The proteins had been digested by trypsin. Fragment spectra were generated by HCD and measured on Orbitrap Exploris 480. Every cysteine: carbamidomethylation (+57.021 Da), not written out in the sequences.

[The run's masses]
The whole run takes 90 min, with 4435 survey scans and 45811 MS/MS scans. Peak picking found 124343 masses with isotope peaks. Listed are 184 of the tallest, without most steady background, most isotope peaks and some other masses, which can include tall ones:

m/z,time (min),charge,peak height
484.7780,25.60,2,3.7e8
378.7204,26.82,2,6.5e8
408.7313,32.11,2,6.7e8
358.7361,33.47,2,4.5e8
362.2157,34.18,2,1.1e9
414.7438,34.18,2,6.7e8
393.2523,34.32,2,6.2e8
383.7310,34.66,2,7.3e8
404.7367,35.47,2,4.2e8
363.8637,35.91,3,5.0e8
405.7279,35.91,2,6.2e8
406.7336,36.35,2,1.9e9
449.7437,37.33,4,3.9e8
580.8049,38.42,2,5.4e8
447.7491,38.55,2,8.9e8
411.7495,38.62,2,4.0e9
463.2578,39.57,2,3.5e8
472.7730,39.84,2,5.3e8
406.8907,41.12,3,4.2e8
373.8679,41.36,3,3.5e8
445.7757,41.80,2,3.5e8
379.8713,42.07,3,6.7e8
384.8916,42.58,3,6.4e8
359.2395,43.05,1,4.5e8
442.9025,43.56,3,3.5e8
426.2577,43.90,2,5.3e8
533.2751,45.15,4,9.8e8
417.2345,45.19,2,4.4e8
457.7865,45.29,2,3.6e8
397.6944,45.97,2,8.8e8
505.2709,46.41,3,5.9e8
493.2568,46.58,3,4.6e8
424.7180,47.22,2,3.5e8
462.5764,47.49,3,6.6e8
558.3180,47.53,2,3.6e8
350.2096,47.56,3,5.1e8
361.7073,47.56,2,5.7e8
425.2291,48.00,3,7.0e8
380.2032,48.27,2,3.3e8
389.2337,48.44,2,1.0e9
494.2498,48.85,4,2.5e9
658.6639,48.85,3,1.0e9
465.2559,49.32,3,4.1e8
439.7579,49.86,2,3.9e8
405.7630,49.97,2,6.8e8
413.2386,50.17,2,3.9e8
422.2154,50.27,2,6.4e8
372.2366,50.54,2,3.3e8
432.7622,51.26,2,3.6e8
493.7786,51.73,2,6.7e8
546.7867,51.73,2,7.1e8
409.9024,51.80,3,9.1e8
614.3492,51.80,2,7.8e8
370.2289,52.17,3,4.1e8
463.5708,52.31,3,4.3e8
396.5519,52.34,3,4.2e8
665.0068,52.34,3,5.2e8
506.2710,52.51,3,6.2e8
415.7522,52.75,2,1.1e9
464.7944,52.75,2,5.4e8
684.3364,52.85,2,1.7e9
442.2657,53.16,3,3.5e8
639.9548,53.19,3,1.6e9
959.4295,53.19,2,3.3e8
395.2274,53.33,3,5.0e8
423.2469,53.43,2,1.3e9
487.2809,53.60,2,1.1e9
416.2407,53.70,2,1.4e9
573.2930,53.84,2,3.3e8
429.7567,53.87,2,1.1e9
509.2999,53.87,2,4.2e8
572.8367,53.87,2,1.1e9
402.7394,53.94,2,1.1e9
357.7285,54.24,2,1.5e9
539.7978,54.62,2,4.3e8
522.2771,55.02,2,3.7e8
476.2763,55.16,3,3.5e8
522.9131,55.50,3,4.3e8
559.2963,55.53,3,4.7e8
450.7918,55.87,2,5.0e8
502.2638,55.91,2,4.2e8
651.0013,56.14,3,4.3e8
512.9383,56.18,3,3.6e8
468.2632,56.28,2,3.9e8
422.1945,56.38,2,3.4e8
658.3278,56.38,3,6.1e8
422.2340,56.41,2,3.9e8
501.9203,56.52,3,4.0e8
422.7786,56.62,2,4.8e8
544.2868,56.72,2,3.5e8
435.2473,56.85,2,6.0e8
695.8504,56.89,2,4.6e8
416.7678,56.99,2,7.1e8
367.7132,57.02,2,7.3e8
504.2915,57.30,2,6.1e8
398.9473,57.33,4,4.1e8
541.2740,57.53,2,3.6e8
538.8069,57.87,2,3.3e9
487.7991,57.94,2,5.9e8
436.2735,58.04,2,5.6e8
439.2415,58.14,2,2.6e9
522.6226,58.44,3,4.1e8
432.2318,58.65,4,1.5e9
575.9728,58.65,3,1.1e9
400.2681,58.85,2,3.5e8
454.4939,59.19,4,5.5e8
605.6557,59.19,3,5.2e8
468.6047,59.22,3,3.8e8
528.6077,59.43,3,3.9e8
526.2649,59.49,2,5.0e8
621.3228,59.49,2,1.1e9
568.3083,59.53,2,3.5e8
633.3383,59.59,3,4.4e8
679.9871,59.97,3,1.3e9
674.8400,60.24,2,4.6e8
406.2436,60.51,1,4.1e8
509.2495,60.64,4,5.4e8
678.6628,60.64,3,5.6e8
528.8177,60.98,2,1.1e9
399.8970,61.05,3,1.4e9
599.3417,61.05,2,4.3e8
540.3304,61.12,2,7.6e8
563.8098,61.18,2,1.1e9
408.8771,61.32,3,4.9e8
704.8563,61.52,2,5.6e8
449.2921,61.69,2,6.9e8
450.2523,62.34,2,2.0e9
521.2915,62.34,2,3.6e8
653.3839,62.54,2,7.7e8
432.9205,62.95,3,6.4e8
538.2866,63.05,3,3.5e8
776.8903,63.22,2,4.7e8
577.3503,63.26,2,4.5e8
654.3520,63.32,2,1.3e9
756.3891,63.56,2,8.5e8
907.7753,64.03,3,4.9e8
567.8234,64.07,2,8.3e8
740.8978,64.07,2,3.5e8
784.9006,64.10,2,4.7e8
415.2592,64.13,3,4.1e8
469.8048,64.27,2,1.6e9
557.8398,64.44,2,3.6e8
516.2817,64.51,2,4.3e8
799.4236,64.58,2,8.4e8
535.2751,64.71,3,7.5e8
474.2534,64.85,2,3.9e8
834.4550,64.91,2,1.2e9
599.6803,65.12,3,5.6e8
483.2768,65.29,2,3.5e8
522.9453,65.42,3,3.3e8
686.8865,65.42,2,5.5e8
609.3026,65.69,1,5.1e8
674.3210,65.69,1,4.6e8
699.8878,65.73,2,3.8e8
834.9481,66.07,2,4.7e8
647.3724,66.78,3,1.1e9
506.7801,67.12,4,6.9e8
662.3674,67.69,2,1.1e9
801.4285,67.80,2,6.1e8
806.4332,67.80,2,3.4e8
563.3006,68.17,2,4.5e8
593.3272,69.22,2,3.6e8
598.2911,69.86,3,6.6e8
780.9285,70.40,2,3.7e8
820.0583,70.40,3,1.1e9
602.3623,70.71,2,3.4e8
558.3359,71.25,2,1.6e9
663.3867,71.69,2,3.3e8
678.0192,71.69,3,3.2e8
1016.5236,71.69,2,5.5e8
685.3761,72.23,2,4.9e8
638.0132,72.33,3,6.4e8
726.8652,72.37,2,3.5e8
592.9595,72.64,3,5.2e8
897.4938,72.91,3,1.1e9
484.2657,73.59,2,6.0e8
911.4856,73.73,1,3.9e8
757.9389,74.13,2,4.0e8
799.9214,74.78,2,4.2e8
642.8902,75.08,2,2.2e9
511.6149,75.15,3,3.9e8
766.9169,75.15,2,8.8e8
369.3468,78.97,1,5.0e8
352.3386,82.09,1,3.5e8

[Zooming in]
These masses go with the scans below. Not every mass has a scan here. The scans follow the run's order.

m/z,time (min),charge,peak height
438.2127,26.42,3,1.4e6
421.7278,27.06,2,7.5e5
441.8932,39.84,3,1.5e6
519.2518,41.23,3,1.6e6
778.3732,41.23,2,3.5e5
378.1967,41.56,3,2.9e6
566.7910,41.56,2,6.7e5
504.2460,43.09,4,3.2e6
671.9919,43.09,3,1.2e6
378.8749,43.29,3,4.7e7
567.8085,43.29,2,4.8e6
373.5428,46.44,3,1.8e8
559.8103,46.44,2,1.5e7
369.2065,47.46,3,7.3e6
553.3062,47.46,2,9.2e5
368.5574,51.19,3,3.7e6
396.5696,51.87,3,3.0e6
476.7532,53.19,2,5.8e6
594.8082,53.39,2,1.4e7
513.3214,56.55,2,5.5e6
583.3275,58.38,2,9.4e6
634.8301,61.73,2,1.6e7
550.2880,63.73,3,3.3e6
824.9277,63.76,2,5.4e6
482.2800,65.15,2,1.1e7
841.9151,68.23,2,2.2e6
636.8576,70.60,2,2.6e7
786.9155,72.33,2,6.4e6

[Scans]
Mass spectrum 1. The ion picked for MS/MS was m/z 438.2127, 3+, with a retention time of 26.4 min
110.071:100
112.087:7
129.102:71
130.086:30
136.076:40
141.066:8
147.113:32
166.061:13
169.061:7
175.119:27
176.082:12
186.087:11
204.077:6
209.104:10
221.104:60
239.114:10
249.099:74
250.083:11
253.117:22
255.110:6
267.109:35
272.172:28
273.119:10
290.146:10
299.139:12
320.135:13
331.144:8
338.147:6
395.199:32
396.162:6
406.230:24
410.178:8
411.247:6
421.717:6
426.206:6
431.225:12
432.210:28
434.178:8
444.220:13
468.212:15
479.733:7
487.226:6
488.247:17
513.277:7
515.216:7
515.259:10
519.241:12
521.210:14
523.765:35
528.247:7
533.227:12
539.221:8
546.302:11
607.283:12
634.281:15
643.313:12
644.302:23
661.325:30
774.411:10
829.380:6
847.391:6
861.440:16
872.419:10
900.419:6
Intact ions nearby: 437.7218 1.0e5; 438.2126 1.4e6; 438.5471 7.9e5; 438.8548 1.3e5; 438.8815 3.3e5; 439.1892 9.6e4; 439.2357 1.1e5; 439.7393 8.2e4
Fragment ions: 110.07 (Imm-H); 112.09 (Imm-R-NH3); 129.10 (y(1)-H2O); 130.09 (y(1)-NH3); 147.11 (y(1)); 186.09 (internal AN); 209.10 (internal HA); 239.11 (a(2)); 249.10 (b(2)-H2O); 255.11 (internal ANS-H2O); 267.11 (b(2)); 273.12 (internal ANS); 320.14 (b(3)-H2O); 338.15 (b(3)); 395.20 (y(10)^3+); 410.18 (internal HANS); 431.23 (y(7)^2+); 432.21 (p-H2O^3+); 434.18 (b(4)-H2O); 479.73 (y(8)-NH3^2+); 488.25 (y(8)^2+); 519.24 (b(9)^2+); 521.21 (b(5)-H2O); 523.77 (y(9)^2+); 539.22 (b(5)); 546.30 (y(4)); 643.31 (y(5)-H2O); 644.30 (y(5)-NH3); 661.33 (y(5)); 774.41 (y(6)); 861.44 (y(7))
Match: EHANSIDRNEK, 0.99

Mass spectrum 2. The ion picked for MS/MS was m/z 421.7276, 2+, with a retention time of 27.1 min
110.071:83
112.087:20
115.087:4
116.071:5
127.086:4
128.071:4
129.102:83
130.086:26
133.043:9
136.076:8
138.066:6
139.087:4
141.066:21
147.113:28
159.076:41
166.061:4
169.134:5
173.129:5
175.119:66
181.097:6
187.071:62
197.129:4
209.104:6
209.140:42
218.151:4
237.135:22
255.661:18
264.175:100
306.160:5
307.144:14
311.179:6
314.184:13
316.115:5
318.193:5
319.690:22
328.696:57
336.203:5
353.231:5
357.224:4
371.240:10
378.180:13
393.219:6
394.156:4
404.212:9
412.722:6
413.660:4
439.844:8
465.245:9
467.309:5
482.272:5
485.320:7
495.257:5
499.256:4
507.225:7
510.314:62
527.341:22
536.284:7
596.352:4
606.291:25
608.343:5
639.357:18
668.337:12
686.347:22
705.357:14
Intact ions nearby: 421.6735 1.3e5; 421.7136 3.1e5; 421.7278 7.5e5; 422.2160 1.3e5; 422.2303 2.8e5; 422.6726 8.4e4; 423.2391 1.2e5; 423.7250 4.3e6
Fragment ions: 112.09 (Imm-R-NH3); 159.08 (a(2)); 169.13 (internal PV-CO); 175.12 (y(1)); 187.07 (b(2)); 197.13 (internal PV); 255.66 (y(4)-NH3^2+); 264.18 (y(4)^2+); 316.12 (b(3)); 319.69 (y(5)-H2O^2+); 328.70 (y(5)^2+); 353.23 (internal PVR); 393.22 (y(6)^2+); 412.72 (p-H2O^2+); 482.27 (internal EPVR); 510.31 (y(4)-NH3); 527.34 (y(4)); 639.36 (y(5)-NH3); 668.34 (b(6))
Match: GEEPVRR, 0.80

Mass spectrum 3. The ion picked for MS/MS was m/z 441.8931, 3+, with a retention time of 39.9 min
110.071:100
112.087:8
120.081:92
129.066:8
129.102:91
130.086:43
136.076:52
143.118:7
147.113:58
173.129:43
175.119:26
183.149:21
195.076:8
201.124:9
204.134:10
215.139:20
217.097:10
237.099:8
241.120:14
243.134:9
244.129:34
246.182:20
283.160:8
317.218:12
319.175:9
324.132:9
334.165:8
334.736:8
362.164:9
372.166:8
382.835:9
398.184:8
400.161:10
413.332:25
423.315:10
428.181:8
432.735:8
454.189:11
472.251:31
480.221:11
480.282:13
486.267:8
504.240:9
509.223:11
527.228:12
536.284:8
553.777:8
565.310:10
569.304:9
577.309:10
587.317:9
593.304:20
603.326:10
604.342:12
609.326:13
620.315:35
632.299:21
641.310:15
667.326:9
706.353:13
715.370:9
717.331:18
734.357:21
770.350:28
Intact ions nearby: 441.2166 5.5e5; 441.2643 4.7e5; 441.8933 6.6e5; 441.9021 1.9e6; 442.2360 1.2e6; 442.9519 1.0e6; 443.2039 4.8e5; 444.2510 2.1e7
Fragment ions: 110.07 (Imm-H); 129.10 (y(1)-H2O); 130.09 (y(1)-NH3); 147.11 (y(1)); 204.13 (y(2)); 324.13 (b(3)); 480.22 (b(5)); 504.24 (y(5)); 565.31 (a(6)); 569.30 (y(12)^2+); 593.30 (b(6)); 632.30 (y(7))
Match: GEHVGLVGANGEGK, 0.99
Further peaks fit a co-eluting peptide: SLRETQEYAVK, charge 3, m/z 441.90; its peaks: 201.12 (b(2)); 246.18 (y(2)); 317.22 (y(3)); 480.28 (y(4)); 486.27 (b(4)); 587.32 (b(5)); 609.33 (y(5)); 715.37 (b(6))

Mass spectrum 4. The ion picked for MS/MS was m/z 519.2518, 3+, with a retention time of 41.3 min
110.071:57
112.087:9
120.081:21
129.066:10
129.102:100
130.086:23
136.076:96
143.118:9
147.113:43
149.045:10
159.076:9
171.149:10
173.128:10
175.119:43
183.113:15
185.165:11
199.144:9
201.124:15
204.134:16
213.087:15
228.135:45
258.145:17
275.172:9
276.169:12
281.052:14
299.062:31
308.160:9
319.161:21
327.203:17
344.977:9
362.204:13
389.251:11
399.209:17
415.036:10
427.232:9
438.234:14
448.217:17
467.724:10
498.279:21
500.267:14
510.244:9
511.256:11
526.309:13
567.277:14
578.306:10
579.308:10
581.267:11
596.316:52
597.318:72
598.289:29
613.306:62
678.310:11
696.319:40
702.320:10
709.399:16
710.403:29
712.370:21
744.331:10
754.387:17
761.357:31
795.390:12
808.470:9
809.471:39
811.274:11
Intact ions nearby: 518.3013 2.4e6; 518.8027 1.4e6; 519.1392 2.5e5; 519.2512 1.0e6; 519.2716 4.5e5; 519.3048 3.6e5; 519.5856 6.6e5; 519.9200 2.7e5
Fragment ions: 112.09 (Imm-R-NH3); 129.10 (y(1)-H2O); 130.09 (y(1)-NH3); 136.08 (Imm-Y); 147.11 (y(1)); 258.15 (y(2)-NH3); 275.17 (y(2)); 438.23 (y(3)); 567.28 (y(4)); 581.27 (b(5)-NH3); 598.29 (b(5)); 678.31 (y(5)-H2O); 696.32 (y(5)); 744.33 (b(6)-NH3); 761.36 (b(6)); 795.39 (y(6))
Match: NTRPEYVEEYQK, 0.99
Further peaks fit a co-eluting peptide: GAVVLPHGTGK, charge 2, m/z 518.30; its peaks: 129.07 (b(2)); 204.13 (y(2)); 228.14 (b(3)); 327.20 (b(4)); 362.20 (y(4)); 596.32 (y(6)); 709.40 (y(7)); 808.47 (y(8))

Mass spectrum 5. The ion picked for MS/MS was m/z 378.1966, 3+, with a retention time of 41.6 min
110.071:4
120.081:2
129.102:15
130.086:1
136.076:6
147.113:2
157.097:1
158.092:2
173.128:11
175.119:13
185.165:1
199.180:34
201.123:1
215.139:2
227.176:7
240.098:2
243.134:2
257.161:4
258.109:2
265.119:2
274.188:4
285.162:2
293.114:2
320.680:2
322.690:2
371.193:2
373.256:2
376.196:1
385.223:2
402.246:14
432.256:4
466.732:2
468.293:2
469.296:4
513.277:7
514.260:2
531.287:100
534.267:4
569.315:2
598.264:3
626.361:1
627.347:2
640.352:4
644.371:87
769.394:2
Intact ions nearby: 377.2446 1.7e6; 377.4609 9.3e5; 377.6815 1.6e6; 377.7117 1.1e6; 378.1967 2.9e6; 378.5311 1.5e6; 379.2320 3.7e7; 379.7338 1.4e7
Fragment ions: 110.07 (Imm-H); 136.08 (Imm-Y); 158.09 (y(1)-NH3); 173.13 (a(2)); 175.12 (y(1)); 201.12 (b(2)); 285.16 (y(5)^2+); 320.68 (y(6)^2+); 376.20 (y(7)-H2O^2+); 432.26 (y(4)); 466.73 (y(8)^2+); 569.32 (y(5)); 640.35 (y(6)); 769.39 (y(7))
Match: SLYEAHSGLR, 0.95

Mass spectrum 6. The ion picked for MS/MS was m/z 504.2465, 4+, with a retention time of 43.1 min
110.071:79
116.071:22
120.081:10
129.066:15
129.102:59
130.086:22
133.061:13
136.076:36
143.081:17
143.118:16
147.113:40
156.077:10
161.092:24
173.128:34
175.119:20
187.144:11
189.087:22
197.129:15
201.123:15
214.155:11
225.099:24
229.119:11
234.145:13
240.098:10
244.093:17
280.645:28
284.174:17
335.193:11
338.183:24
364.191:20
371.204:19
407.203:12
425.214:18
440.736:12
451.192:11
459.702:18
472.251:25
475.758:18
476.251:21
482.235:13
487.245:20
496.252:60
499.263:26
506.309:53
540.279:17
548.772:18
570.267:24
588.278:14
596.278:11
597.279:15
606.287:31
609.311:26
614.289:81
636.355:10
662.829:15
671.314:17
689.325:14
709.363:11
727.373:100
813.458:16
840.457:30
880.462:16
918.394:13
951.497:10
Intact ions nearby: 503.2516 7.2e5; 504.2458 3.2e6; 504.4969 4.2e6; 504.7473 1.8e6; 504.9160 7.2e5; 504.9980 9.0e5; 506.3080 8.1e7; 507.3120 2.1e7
Fragment ions: 110.07 (Imm-H); 129.10 (y(1)-H2O); 130.09 (y(1)-NH3); 136.08 (Imm-Y); 147.11 (y(1)); 173.13 (a(2)); 201.12 (b(2)); 225.10 (internal HS); 229.12 (internal LD); 244.09 (internal DQ); 284.17 (y(2)); 338.18 (b(3)); 364.19 (y(6)^2+); 371.20 (y(3)); 407.20 (b(4)-H2O); 425.21 (b(4)); 451.19 (b(8)-NH3^2+); 459.70 (b(8)^2+); 475.76 (y(8)-H2O^2+); 476.25 (y(8)-NH3^2+); 482.24 (y(4)-NH3); 499.26 (y(4)); 540.28 (y(9)-NH3^2+); 570.27 (b(5)-H2O); 588.28 (b(5)); 596.28 (y(5)-H2O); 614.29 (y(5)); 671.31 (b(6)-H2O); 689.33 (b(6)); 709.36 (y(6)-H2O); 727.37 (y(6)); 840.46 (y(7)); 918.39 (b(8)); 951.50 (y(8)-NH3)
Match: TVHSYTNDQQILDQSHK, 0.99

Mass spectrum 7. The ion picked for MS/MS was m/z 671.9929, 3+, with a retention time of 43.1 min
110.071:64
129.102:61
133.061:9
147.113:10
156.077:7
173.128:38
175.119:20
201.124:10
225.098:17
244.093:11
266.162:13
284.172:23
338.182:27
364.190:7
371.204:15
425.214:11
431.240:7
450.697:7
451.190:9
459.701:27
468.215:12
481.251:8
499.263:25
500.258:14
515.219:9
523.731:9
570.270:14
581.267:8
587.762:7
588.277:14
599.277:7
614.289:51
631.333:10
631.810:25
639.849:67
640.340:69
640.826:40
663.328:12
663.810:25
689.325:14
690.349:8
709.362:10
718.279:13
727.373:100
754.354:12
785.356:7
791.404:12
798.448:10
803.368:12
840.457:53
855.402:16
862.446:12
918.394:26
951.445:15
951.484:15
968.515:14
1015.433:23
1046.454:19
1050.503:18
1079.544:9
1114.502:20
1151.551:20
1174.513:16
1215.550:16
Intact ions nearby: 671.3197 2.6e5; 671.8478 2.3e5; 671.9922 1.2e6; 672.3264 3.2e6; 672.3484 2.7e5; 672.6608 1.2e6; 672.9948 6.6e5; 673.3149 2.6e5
The same neutral mass as scan 6, at another charge and at about the same time. Shared peaks include scan 6's y(1), y(2), y(3), y(4), y(5), y(6), y(6)^2+ and y(7).
Fragment ions: 110.07 (Imm-H); 129.10 (y(1)-H2O); 147.11 (y(1)); 173.13 (a(2)); 201.12 (b(2)); 225.10 (internal HS); 244.09 (internal DQ); 266.16 (y(2)-H2O); 284.17 (y(2)); 338.18 (b(3)); 364.19 (y(6)^2+); 371.20 (y(3)); 425.21 (b(4)); 450.70 (b(8)-H2O^2+); 451.19 (b(8)-NH3^2+); 459.70 (b(8)^2+); 481.25 (y(4)-H2O); 499.26 (y(4)); 515.22 (b(9)-NH3^2+); 523.73 (b(9)^2+); 570.27 (b(5)-H2O); 587.76 (b(10)^2+); 588.28 (b(5)); 614.29 (y(5)); 663.33 (y(11)^2+); 689.33 (b(6)); 709.36 (y(6)-H2O); 727.37 (y(6)); 785.36 (b(7)-H2O); 803.37 (b(7)); 840.46 (y(7)); 918.39 (b(8)); 951.48 (y(8)-NH3); 968.52 (y(8)); 1046.45 (b(9)); 1079.54 (y(9)-NH3); 1174.51 (b(10))
Match: TVHSYTNDQQILDQSHK, 0.99

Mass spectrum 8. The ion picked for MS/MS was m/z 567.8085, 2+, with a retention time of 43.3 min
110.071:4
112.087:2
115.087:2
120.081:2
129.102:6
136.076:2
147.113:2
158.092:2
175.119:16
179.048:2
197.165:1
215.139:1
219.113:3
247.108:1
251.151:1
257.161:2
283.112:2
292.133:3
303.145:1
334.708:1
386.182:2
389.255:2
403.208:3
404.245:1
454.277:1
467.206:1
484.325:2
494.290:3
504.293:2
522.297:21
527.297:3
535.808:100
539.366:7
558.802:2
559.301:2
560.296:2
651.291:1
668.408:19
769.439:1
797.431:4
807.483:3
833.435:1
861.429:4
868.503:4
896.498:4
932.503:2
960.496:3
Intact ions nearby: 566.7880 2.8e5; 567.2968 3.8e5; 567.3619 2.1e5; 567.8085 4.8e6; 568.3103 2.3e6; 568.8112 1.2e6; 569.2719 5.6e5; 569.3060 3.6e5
Fragment ions: 112.09 (Imm-R-NH3); 136.08 (Imm-Y); 158.09 (y(1)-NH3); 175.12 (y(1)); 247.11 (b(2)-CH4SO); 257.16 (y(2)-NH3); 283.11 (a(2)); 334.71 (y(6)^2+); 403.21 (b(3)-CH4SO); 404.25 (y(7)-NH3^2+); 467.21 (b(3)); 484.33 (y(4)); 494.29 (y(8)^2+); 535.81 (p-CH4SO^2+); 558.80 (p-H2O^2+); 559.30 (p-H2O^2+ iso1); 651.29 (b(5)); 668.41 (y(6)); 797.43 (b(7)-CH4SO); 807.48 (y(7)-NH3); 833.44 (a(7)); 861.43 (b(7)); 896.50 (b(8)-CH4SO); 932.50 (a(8)); 960.50 (b(8))
Match: M[+15.9949]YRPSPLVR, 0.99

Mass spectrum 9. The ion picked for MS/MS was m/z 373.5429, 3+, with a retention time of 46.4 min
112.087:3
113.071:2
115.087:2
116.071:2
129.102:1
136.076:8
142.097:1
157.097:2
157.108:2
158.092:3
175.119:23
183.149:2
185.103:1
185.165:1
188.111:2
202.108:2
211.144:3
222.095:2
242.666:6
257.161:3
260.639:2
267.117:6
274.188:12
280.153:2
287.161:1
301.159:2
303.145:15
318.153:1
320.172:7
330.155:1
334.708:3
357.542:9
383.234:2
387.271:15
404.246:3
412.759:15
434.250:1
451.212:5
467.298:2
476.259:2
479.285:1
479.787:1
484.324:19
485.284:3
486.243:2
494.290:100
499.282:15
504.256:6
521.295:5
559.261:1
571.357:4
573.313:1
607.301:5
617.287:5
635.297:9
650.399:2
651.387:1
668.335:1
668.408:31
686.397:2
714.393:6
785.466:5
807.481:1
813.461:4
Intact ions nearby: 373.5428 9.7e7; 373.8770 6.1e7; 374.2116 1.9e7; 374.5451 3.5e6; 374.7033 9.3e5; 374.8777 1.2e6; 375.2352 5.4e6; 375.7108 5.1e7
Relative to scan 8, the neutral mass is about 16.00 Da lighter. The peaks in common include scan 8's y(1), y(4), y(6), y(6)^2+ and y(8)^2+. Shifted by that mass: scan 8's b(3) to 451.21, b(5) to 635.30.
Fragment ions: 112.09 (Imm-R-NH3); 136.08 (Imm-Y); 157.11 (y(1)-H2O); 158.09 (y(1)-NH3); 175.12 (y(1)); 183.15 (internal PL-CO); 211.14 (internal PL); 242.67 (y(4)^2+); 257.16 (y(2)-NH3); 267.12 (a(2)); 274.19 (y(2)); 318.15 (b(5)^2+); 320.17 (internal YR); 334.71 (y(6)^2+); 387.27 (y(3)); 404.25 (y(7)-NH3^2+); 412.76 (y(7)^2+); 451.21 (b(3)); 467.30 (y(4)-NH3); 484.32 (y(4)); 485.28 (y(8)-H2O^2+); 494.29 (y(8)^2+); 504.26 (internal YRPS); 571.36 (y(5)); 607.30 (a(5)); 617.29 (b(5)-H2O); 635.30 (b(5)); 650.40 (y(6)-H2O); 651.39 (y(6)-NH3); 668.41 (y(6)); 807.48 (y(7)-NH3)
Match: MYRPSPLVR, 0.99

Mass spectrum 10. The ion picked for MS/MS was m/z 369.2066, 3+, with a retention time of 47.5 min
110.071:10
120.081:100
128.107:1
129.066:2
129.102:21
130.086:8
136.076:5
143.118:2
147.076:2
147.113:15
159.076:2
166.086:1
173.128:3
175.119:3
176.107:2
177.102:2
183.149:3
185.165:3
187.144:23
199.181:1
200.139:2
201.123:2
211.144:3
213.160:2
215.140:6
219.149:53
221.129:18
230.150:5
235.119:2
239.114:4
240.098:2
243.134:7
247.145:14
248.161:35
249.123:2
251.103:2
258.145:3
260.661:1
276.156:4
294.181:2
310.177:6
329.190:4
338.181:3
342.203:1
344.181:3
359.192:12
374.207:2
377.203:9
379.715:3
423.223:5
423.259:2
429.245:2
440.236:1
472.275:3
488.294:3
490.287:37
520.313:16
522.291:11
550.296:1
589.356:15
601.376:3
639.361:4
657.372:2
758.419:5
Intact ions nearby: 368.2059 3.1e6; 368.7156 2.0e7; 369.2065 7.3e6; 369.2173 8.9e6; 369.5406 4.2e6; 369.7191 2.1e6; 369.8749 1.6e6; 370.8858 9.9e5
Fragment ions: 110.07 (Imm-H); 120.08 (Imm-F); 129.10 (y(1)-H2O); 130.09 (y(1)-NH3); 136.08 (Imm-Y); 147.08 (y(2)-NH3^2+); 147.11 (y(1)); 221.13 (a(2)); 249.12 (b(2)); 260.66 (y(4)^2+); 310.18 (y(2)); 329.19 (y(5)^2+); 338.18 (internal VTH); 374.21 (internal PLY); 379.72 (y(6)^2+); 423.26 (y(3)); 429.25 (y(7)^2+); 520.31 (y(4)); 657.37 (y(5)); 758.42 (y(6))
Match: TFVTHPLYK, 0.99

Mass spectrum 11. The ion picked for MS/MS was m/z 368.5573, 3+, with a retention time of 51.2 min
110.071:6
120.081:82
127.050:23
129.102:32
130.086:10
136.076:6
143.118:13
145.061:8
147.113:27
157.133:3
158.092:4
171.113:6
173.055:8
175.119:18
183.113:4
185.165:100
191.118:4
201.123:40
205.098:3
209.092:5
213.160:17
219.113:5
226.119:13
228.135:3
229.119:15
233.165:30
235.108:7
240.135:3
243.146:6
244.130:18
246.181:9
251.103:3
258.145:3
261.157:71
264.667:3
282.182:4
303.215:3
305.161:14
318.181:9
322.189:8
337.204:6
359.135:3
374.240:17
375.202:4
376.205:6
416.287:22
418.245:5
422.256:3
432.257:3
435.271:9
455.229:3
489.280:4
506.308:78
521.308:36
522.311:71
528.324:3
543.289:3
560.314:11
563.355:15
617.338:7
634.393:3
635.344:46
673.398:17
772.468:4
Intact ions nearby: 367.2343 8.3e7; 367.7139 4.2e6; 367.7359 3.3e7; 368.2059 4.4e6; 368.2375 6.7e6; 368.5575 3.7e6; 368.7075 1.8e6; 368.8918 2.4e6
Fragment ions: 120.08 (Imm-F); 158.09 (y(1)-NH3); 175.12 (y(1)); 233.17 (a(2)); 261.16 (b(2)); 303.22 (y(2)); 318.18 (internal FAV); 337.20 (y(5)^2+); 422.26 (y(7)^2+); 432.26 (y(3)); 543.29 (y(4)-NH3); 560.31 (y(4)); 673.40 (y(5)); 772.47 (y(6))
Match: LFAVIQEKR, 0.99

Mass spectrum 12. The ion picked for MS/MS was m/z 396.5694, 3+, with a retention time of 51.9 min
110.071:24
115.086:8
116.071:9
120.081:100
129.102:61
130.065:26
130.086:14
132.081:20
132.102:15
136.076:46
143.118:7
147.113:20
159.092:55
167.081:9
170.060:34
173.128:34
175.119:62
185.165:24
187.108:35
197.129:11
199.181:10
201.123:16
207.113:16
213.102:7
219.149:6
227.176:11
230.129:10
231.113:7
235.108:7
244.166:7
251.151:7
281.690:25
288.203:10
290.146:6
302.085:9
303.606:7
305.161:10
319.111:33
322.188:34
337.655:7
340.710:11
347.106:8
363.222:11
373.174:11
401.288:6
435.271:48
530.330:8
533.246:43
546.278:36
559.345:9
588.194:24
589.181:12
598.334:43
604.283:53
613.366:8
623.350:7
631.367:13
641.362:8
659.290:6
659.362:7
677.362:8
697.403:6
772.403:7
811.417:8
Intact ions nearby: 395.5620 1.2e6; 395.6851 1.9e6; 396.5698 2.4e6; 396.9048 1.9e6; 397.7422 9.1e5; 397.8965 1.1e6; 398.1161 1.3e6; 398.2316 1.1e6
Fragment ions: 120.08 (Imm-F); 136.08 (Imm-Y); 175.12 (y(1)); 305.16 (y(2)-NH3); 322.19 (y(2)); 435.27 (y(3)); 598.33 (y(4)); 697.40 (y(5))
Match: SKKFVYLFR, 0.90

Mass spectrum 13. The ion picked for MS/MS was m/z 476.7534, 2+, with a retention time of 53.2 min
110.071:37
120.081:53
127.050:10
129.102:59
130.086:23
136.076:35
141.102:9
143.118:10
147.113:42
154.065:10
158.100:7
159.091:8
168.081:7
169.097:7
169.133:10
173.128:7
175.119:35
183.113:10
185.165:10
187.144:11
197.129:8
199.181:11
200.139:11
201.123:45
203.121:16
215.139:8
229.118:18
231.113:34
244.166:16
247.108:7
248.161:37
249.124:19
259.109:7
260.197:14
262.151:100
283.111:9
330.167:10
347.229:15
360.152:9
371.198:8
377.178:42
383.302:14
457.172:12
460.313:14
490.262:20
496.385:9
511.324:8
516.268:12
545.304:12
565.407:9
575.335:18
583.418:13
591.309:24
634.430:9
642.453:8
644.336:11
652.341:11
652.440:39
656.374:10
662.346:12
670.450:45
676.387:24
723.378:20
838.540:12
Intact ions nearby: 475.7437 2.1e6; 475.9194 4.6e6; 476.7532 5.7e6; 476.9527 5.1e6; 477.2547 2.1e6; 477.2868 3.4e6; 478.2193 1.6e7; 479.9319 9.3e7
Fragment ions: 120.08 (Imm-F); 129.10 (y(1)-H2O); 130.09 (y(1)-NH3); 147.11 (y(1)); 248.16 (y(2)); 249.12 (a(2)); 259.11 (b(2)-H2O); 330.17 (internal TDL); 347.23 (y(3)); 360.15 (b(3)-H2O); 460.31 (y(4)); 575.34 (y(5)); 676.39 (y(6))
Match: EFTDLVTK, 0.98

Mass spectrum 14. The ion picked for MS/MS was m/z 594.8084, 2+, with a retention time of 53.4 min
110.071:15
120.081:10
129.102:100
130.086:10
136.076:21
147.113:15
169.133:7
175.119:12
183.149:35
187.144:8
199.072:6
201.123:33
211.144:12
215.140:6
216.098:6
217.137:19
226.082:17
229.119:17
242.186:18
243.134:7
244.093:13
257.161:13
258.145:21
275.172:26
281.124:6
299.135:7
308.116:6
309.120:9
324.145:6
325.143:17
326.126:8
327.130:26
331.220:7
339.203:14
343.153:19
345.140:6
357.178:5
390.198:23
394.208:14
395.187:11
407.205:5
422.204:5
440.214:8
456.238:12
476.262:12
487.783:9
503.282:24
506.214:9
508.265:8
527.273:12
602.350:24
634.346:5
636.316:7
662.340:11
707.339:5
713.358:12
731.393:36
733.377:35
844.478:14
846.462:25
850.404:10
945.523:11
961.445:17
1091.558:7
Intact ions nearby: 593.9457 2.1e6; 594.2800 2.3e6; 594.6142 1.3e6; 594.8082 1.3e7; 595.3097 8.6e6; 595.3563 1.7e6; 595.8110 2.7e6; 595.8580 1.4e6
Fragment ions: 129.10 (y(1)-H2O); 130.09 (y(1)-NH3); 147.11 (y(1)); 216.10 (a(2)); 226.08 (b(2)-H2O); 244.09 (b(2)); 257.16 (y(2)-H2O); 258.15 (y(2)-NH3); 275.17 (y(2)); 327.13 (b(3)-H2O); 345.14 (b(3)); 357.18 (internal LDQ); 390.20 (y(3)); 440.21 (b(4)-H2O); 503.28 (y(4)); 602.35 (y(5)); 731.39 (y(6)); 844.48 (y(7)); 945.52 (y(8))
Match: ENTLEVLDQK, 0.99

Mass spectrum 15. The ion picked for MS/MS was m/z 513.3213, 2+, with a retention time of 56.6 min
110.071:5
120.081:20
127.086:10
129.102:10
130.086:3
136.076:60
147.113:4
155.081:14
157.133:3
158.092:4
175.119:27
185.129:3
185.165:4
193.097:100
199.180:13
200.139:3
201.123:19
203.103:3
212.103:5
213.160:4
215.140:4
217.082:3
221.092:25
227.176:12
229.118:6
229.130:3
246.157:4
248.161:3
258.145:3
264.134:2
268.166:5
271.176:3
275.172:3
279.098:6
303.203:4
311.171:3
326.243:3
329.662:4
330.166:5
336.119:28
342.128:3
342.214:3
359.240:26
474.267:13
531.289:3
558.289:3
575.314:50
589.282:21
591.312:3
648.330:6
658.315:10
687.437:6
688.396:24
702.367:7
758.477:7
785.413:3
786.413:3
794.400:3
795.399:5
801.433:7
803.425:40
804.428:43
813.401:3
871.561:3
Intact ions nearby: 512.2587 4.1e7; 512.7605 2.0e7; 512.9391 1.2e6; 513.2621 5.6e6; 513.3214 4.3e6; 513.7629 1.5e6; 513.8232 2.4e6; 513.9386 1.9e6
Fragment ions: 127.09 (a(2)); 129.10 (y(1)-H2O); 130.09 (y(1)-NH3); 147.11 (y(1)); 155.08 (b(2)); 258.15 (y(2)-NH3); 268.17 (b(3)); 275.17 (y(2)); 687.44 (y(6)); 758.48 (y(7)); 871.56 (y(8))
Match: GPLATVLVQK, 0.90
Further peaks fit a co-eluting peptide: LLVLPEDTK, charge 2, m/z 514.31; its peaks: 227.18 (b(2)); 248.16 (y(2)); 326.24 (b(3)); 589.28 (y(5)); 702.37 (y(6)); 801.43 (y(7))

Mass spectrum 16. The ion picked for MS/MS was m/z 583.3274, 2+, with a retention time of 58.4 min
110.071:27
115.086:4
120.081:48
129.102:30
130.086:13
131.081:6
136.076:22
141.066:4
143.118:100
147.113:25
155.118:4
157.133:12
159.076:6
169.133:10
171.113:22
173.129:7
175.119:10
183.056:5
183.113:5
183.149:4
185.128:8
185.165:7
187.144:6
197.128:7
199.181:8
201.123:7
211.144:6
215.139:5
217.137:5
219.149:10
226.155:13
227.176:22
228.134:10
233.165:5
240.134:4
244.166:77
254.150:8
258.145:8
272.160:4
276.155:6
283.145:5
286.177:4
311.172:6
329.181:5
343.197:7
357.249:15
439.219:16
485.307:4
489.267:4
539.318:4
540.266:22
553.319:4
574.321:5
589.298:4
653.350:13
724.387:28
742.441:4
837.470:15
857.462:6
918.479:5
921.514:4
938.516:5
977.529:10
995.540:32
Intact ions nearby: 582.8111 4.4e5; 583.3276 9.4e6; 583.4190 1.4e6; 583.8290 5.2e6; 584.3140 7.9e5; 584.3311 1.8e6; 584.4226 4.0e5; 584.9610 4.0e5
Fragment ions: 129.10 (y(1)-H2O); 130.09 (y(1)-NH3); 131.08 (internal GT-CO); 136.08 (Imm-Y); 141.07 (internal GT-H2O); 143.12 (a(2)); 147.11 (y(1)); 157.13 (internal LA-CO); 159.08 (internal GT); 171.11 (b(2)); 185.13 (internal LA); 187.14 (internal TL-CO); 197.13 (internal TL-H2O); 215.14 (internal TL); 228.13 (b(3)); 254.15 (internal IGT-H2O); 258.15 (y(2)-H2O); 272.16 (internal IGT); 276.16 (y(2)); 286.18 (internal TLA); 311.17 (b(4)-H2O); 329.18 (b(4)); 343.20 (internal GTLA); 439.22 (y(3)); 489.27 (y(9)-H2O^2+); 540.27 (y(4)); 574.32 (p-H2O^2+); 653.35 (y(5)); 724.39 (y(6)); 837.47 (y(7)); 938.52 (y(8)); 977.53 (y(9)-H2O); 995.54 (y(9))
Match: GIGTLALTYEK, 0.99

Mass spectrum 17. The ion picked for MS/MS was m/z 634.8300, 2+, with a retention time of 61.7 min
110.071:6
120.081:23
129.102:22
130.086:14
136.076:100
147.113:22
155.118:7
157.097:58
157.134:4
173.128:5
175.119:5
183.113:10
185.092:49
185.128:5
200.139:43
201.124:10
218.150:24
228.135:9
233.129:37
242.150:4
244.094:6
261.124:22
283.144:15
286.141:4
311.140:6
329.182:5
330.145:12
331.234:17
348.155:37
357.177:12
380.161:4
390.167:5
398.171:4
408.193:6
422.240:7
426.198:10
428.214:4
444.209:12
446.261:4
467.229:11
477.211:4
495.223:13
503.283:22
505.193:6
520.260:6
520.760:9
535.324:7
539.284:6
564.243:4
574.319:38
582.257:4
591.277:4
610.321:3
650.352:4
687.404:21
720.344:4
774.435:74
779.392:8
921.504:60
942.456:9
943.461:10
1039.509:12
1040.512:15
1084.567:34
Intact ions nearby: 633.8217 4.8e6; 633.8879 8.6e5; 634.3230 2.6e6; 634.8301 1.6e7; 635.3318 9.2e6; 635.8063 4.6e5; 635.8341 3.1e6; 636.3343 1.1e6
Fragment ions: 120.08 (Imm-F); 129.10 (y(1)-H2O); 130.09 (y(1)-NH3); 136.08 (Imm-Y); 147.11 (y(1)); 157.10 (a(2)); 157.13 (internal IA-CO); 185.09 (b(2)); 185.13 (internal IA); 200.14 (y(2)-H2O); 201.12 (y(2)-NH3); 218.15 (y(2)); 233.13 (internal PY-CO); 242.15 (internal IAG); 244.09 (internal AGD); 261.12 (internal PY); 283.14 (internal YF-CO); 286.14 (internal GDI); 311.14 (internal YF); 329.18 (internal SIAG); 330.15 (b(3)-H2O); 331.23 (y(3)); 348.16 (b(3)); 357.18 (internal IAGD); 380.16 (internal YFS-H2O); 398.17 (internal YFS); 408.19 (internal PYF); 446.26 (y(4)); 467.23 (a(4)); 477.21 (b(4)-H2O); 495.22 (b(4)); 503.28 (y(5)); 564.24 (b(5)-H2O); 574.32 (y(6)); 582.26 (b(5)); 687.40 (y(7)); 774.44 (y(8)); 921.50 (y(9)); 1084.57 (y(10))
Match: SPYFSIAGDIAK, 0.99

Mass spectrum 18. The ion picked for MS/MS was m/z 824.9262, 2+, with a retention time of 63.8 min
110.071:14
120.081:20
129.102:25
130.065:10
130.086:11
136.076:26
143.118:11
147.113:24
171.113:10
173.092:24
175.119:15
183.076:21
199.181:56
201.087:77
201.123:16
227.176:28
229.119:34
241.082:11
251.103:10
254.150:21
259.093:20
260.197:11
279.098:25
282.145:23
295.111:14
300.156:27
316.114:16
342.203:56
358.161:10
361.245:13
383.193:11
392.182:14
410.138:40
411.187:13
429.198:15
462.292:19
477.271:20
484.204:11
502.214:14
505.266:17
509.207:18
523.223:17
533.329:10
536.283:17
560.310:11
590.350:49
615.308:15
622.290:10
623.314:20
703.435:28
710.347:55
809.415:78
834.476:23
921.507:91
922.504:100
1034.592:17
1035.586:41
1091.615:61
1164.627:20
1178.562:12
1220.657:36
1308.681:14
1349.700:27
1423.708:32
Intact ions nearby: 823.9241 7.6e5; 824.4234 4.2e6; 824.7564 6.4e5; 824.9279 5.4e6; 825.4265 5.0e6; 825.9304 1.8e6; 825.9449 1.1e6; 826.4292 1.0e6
Fragment ions: 129.10 (y(1)-H2O); 130.09 (y(1)-NH3); 143.12 (internal AV-CO); 147.11 (y(1)); 171.11 (internal AV); 173.09 (a(2)); 183.08 (b(2)-H2O); 201.09 (b(2)); 201.12 (internal IS); 229.12 (internal VE); 241.08 (internal EE-H2O); 259.09 (internal EE); 260.20 (y(2)); 282.15 (b(3)-H2O); 300.16 (b(3)); 316.11 (internal EEG); 358.16 (internal VEE); 361.25 (y(3)); 411.19 (b(4)-H2O); 429.20 (b(4)); 462.29 (y(4)); 533.33 (y(5)); 590.35 (y(6)); 703.44 (y(7)); 834.48 (y(8)); 921.51 (y(9)); 922.50 (y(9) iso1); 1034.59 (y(10)); 1091.62 (y(11)); 1220.66 (y(12)); 1349.70 (y(13))
Match: EAVEEGISMLGATTIK, 0.99

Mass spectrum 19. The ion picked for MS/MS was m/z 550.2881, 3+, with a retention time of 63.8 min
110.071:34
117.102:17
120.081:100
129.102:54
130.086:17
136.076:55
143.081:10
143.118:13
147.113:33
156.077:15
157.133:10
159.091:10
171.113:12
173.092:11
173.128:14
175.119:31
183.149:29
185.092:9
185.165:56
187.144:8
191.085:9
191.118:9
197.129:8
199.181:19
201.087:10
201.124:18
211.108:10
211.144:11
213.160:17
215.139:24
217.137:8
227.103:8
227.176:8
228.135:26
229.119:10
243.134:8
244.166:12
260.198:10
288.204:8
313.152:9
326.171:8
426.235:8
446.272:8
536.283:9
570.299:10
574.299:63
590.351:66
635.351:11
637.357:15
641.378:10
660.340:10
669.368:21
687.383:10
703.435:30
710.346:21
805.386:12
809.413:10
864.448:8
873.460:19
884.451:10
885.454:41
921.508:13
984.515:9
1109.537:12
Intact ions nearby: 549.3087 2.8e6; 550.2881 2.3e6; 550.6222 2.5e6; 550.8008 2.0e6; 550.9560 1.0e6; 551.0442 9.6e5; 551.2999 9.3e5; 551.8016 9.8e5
Same neutral mass as scan 18, in a different charge state and at about the same time. Recurring here: that scan's b(2), y(1), y(2), y(6), y(7) and y(9).
Fragment ions: 129.10 (y(1)-H2O); 130.09 (y(1)-NH3); 147.11 (y(1)); 173.09 (a(2)); 201.09 (b(2)); 260.20 (y(2)); 590.35 (y(6)); 703.44 (y(7)); 921.51 (y(9))
Match: EAVEEGISMLGATTIK, 0.90

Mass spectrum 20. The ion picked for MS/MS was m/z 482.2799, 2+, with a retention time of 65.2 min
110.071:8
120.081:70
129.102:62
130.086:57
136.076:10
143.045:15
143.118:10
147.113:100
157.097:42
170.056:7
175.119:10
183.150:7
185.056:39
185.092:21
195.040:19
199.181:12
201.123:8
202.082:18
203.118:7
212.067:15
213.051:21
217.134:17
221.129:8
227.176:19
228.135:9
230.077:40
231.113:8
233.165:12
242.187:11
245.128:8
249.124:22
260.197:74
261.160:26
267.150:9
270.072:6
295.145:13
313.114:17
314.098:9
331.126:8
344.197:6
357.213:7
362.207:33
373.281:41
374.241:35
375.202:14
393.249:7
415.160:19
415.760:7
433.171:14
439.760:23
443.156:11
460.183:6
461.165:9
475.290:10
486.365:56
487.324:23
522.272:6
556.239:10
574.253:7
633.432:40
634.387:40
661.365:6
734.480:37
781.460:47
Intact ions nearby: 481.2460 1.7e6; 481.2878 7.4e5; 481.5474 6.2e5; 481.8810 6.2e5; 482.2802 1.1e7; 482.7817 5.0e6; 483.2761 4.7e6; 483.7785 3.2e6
Fragment ions: 120.08 (Imm-F); 129.10 (y(1)-H2O); 130.09 (y(1)-NH3); 147.11 (y(1)); 199.18 (internal LL-CO); 202.08 (a(2)); 212.07 (b(2)-H2O); 213.05 (b(2)-NH3); 221.13 (internal TF-CO); 227.18 (internal LL); 230.08 (b(2)); 231.11 (internal TF-H2O); 233.17 (internal FL-CO); 242.19 (y(2)-H2O); 249.12 (internal TF); 260.20 (y(2)); 261.16 (internal FL); 313.11 (b(3)-H2O); 314.10 (b(3)-NH3); 331.13 (b(3)); 344.20 (internal TFL-H2O); 362.21 (internal TFL); 373.28 (y(3)); 374.24 (internal FLL); 415.76 (y(7)-H2O^2+); 460.18 (b(4)-H2O); 461.17 (b(4)-NH3); 475.29 (internal TFLL); 486.37 (y(4)); 574.25 (b(5)-NH3); 633.43 (y(5)); 734.48 (y(6))
Match: DNTFLLLK, 0.99

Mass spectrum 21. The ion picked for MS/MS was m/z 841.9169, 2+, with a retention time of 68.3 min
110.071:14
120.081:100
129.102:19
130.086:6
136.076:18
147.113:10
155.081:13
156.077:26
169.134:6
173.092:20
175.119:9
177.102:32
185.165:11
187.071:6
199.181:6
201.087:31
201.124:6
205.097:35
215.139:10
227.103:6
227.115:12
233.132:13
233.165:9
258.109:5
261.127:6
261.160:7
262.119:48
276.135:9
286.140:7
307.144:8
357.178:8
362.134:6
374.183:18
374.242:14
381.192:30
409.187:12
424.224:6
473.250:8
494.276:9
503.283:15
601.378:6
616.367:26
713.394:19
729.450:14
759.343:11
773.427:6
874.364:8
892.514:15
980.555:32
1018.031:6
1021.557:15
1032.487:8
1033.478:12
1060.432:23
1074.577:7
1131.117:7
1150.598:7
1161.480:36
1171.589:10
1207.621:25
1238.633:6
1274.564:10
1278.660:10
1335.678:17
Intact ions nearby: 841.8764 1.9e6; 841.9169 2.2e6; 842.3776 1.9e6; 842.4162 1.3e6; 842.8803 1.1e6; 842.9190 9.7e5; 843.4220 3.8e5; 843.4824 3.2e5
Fragment ions: 120.08 (Imm-F); 129.10 (y(1)-H2O); 130.09 (y(1)-NH3); 136.08 (Imm-Y); 147.11 (y(1)); 173.09 (a(2)); 201.09 (b(2)); 258.11 (internal AGE); 276.14 (internal FGA); 357.18 (internal LEN); 374.24 (y(3)); 503.28 (y(4)); 616.37 (y(5)); 729.45 (y(6)); 892.51 (y(7)); 1021.56 (y(8)); 1150.60 (y(9)); 1207.62 (y(10)); 1278.66 (y(11)); 1335.68 (y(12))
Match: AEFGAGEEYILENLK, 0.99

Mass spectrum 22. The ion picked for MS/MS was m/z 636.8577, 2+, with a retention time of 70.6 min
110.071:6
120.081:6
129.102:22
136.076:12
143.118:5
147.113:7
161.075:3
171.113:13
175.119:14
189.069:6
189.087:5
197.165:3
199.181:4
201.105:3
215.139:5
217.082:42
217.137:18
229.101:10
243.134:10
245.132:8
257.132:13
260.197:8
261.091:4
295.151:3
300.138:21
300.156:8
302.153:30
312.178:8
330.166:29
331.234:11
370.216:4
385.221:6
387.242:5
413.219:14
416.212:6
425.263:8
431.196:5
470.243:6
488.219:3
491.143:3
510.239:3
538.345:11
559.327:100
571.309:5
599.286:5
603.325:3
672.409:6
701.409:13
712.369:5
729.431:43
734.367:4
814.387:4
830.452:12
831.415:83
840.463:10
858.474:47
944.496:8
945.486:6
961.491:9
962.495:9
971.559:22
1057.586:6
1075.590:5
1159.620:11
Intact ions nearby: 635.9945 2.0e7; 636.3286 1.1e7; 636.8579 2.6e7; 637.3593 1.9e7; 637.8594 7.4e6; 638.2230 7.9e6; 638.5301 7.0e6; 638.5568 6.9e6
Fragment ions: 129.10 (y(1)-H2O); 143.12 (a(2)); 147.11 (y(1)); 171.11 (b(2)); 260.20 (y(2)); 300.14 (internal PMA); 300.16 (internal LEG); 302.15 (b(3)); 331.23 (y(3)); 413.22 (internal IPMA); 431.20 (internal GMLE); 559.33 (y(5)); 571.31 (y(11)-H2O^2+); 672.41 (y(6)); 729.43 (y(7)); 840.46 (y(8)-H2O); 858.47 (y(8)); 971.56 (y(9)); 1159.62 (y(11))
Match: LGMLEGIPMALK, 0.99

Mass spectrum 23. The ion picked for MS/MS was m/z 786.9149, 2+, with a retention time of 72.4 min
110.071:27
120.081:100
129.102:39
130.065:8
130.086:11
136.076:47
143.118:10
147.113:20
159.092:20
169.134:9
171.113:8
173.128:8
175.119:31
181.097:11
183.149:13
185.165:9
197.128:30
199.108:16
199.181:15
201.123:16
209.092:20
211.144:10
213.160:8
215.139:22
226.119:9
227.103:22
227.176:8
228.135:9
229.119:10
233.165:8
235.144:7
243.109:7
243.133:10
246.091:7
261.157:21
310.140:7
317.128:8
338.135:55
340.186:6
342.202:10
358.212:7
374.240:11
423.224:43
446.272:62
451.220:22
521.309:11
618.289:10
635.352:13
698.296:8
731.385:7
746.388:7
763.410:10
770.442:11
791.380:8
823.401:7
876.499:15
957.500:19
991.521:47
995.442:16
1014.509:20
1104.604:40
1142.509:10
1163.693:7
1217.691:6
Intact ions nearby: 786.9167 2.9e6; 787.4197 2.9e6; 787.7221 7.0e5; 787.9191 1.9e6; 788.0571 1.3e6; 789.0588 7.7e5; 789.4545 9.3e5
Fragment ions: 120.08 (Imm-F); 129.10 (y(1)-H2O); 130.09 (y(1)-NH3); 147.11 (y(1)); 199.11 (a(2)); 209.09 (b(2)-H2O); 227.10 (b(2)); 261.16 (y(2)); 338.14 (b(3)-H2O); 340.19 (internal PEI); 342.20 (internal IID); 374.24 (y(3)); 451.22 (b(4)-H2O); 521.31 (y(4)); 635.35 (y(5)); 746.39 (y(6)-NH3); 763.41 (y(6)); 876.50 (y(7)); 991.52 (y(8)); 1104.60 (y(9)); 1217.69 (y(10))
Match: EPEIIDLQNFLNK, 0.99

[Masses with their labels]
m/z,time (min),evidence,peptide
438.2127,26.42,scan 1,EHANSIDRNEK
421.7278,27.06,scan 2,GEEPVRR (uncertain)
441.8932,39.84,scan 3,GEHVGLVGANGEGK
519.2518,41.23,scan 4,NTRPEYVEEYQK
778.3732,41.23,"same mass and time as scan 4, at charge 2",NTRPEYVEEYQK
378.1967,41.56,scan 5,SLYEAHSGLR
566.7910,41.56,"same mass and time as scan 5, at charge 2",SLYEAHSGLR
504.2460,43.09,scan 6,TVHSYTNDQQILDQSHK
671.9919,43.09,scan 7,TVHSYTNDQQILDQSHK
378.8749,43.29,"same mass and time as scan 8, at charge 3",M[+15.9949]YRPSPLVR
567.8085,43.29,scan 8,M[+15.9949]YRPSPLVR
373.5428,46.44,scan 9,MYRPSPLVR
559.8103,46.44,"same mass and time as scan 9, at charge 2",MYRPSPLVR
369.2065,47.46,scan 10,TFVTHPLYK
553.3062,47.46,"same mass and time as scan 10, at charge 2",TFVTHPLYK
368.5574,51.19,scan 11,LFAVIQEKR
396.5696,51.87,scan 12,SKKFVYLFR
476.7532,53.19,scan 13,EFTDLVTK
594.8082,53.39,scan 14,ENTLEVLDQK
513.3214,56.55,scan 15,GPLATVLVQK
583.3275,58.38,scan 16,GIGTLALTYEK
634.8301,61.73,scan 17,SPYFSIAGDIAK
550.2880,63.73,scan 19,EAVEEGISMLGATTIK
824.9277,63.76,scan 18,EAVEEGISMLGATTIK
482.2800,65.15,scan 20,DNTFLLLK
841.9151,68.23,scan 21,AEFGAGEEYILENLK
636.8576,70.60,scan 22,LGMLEGIPMALK
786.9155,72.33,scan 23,EPEIIDLQNFLNK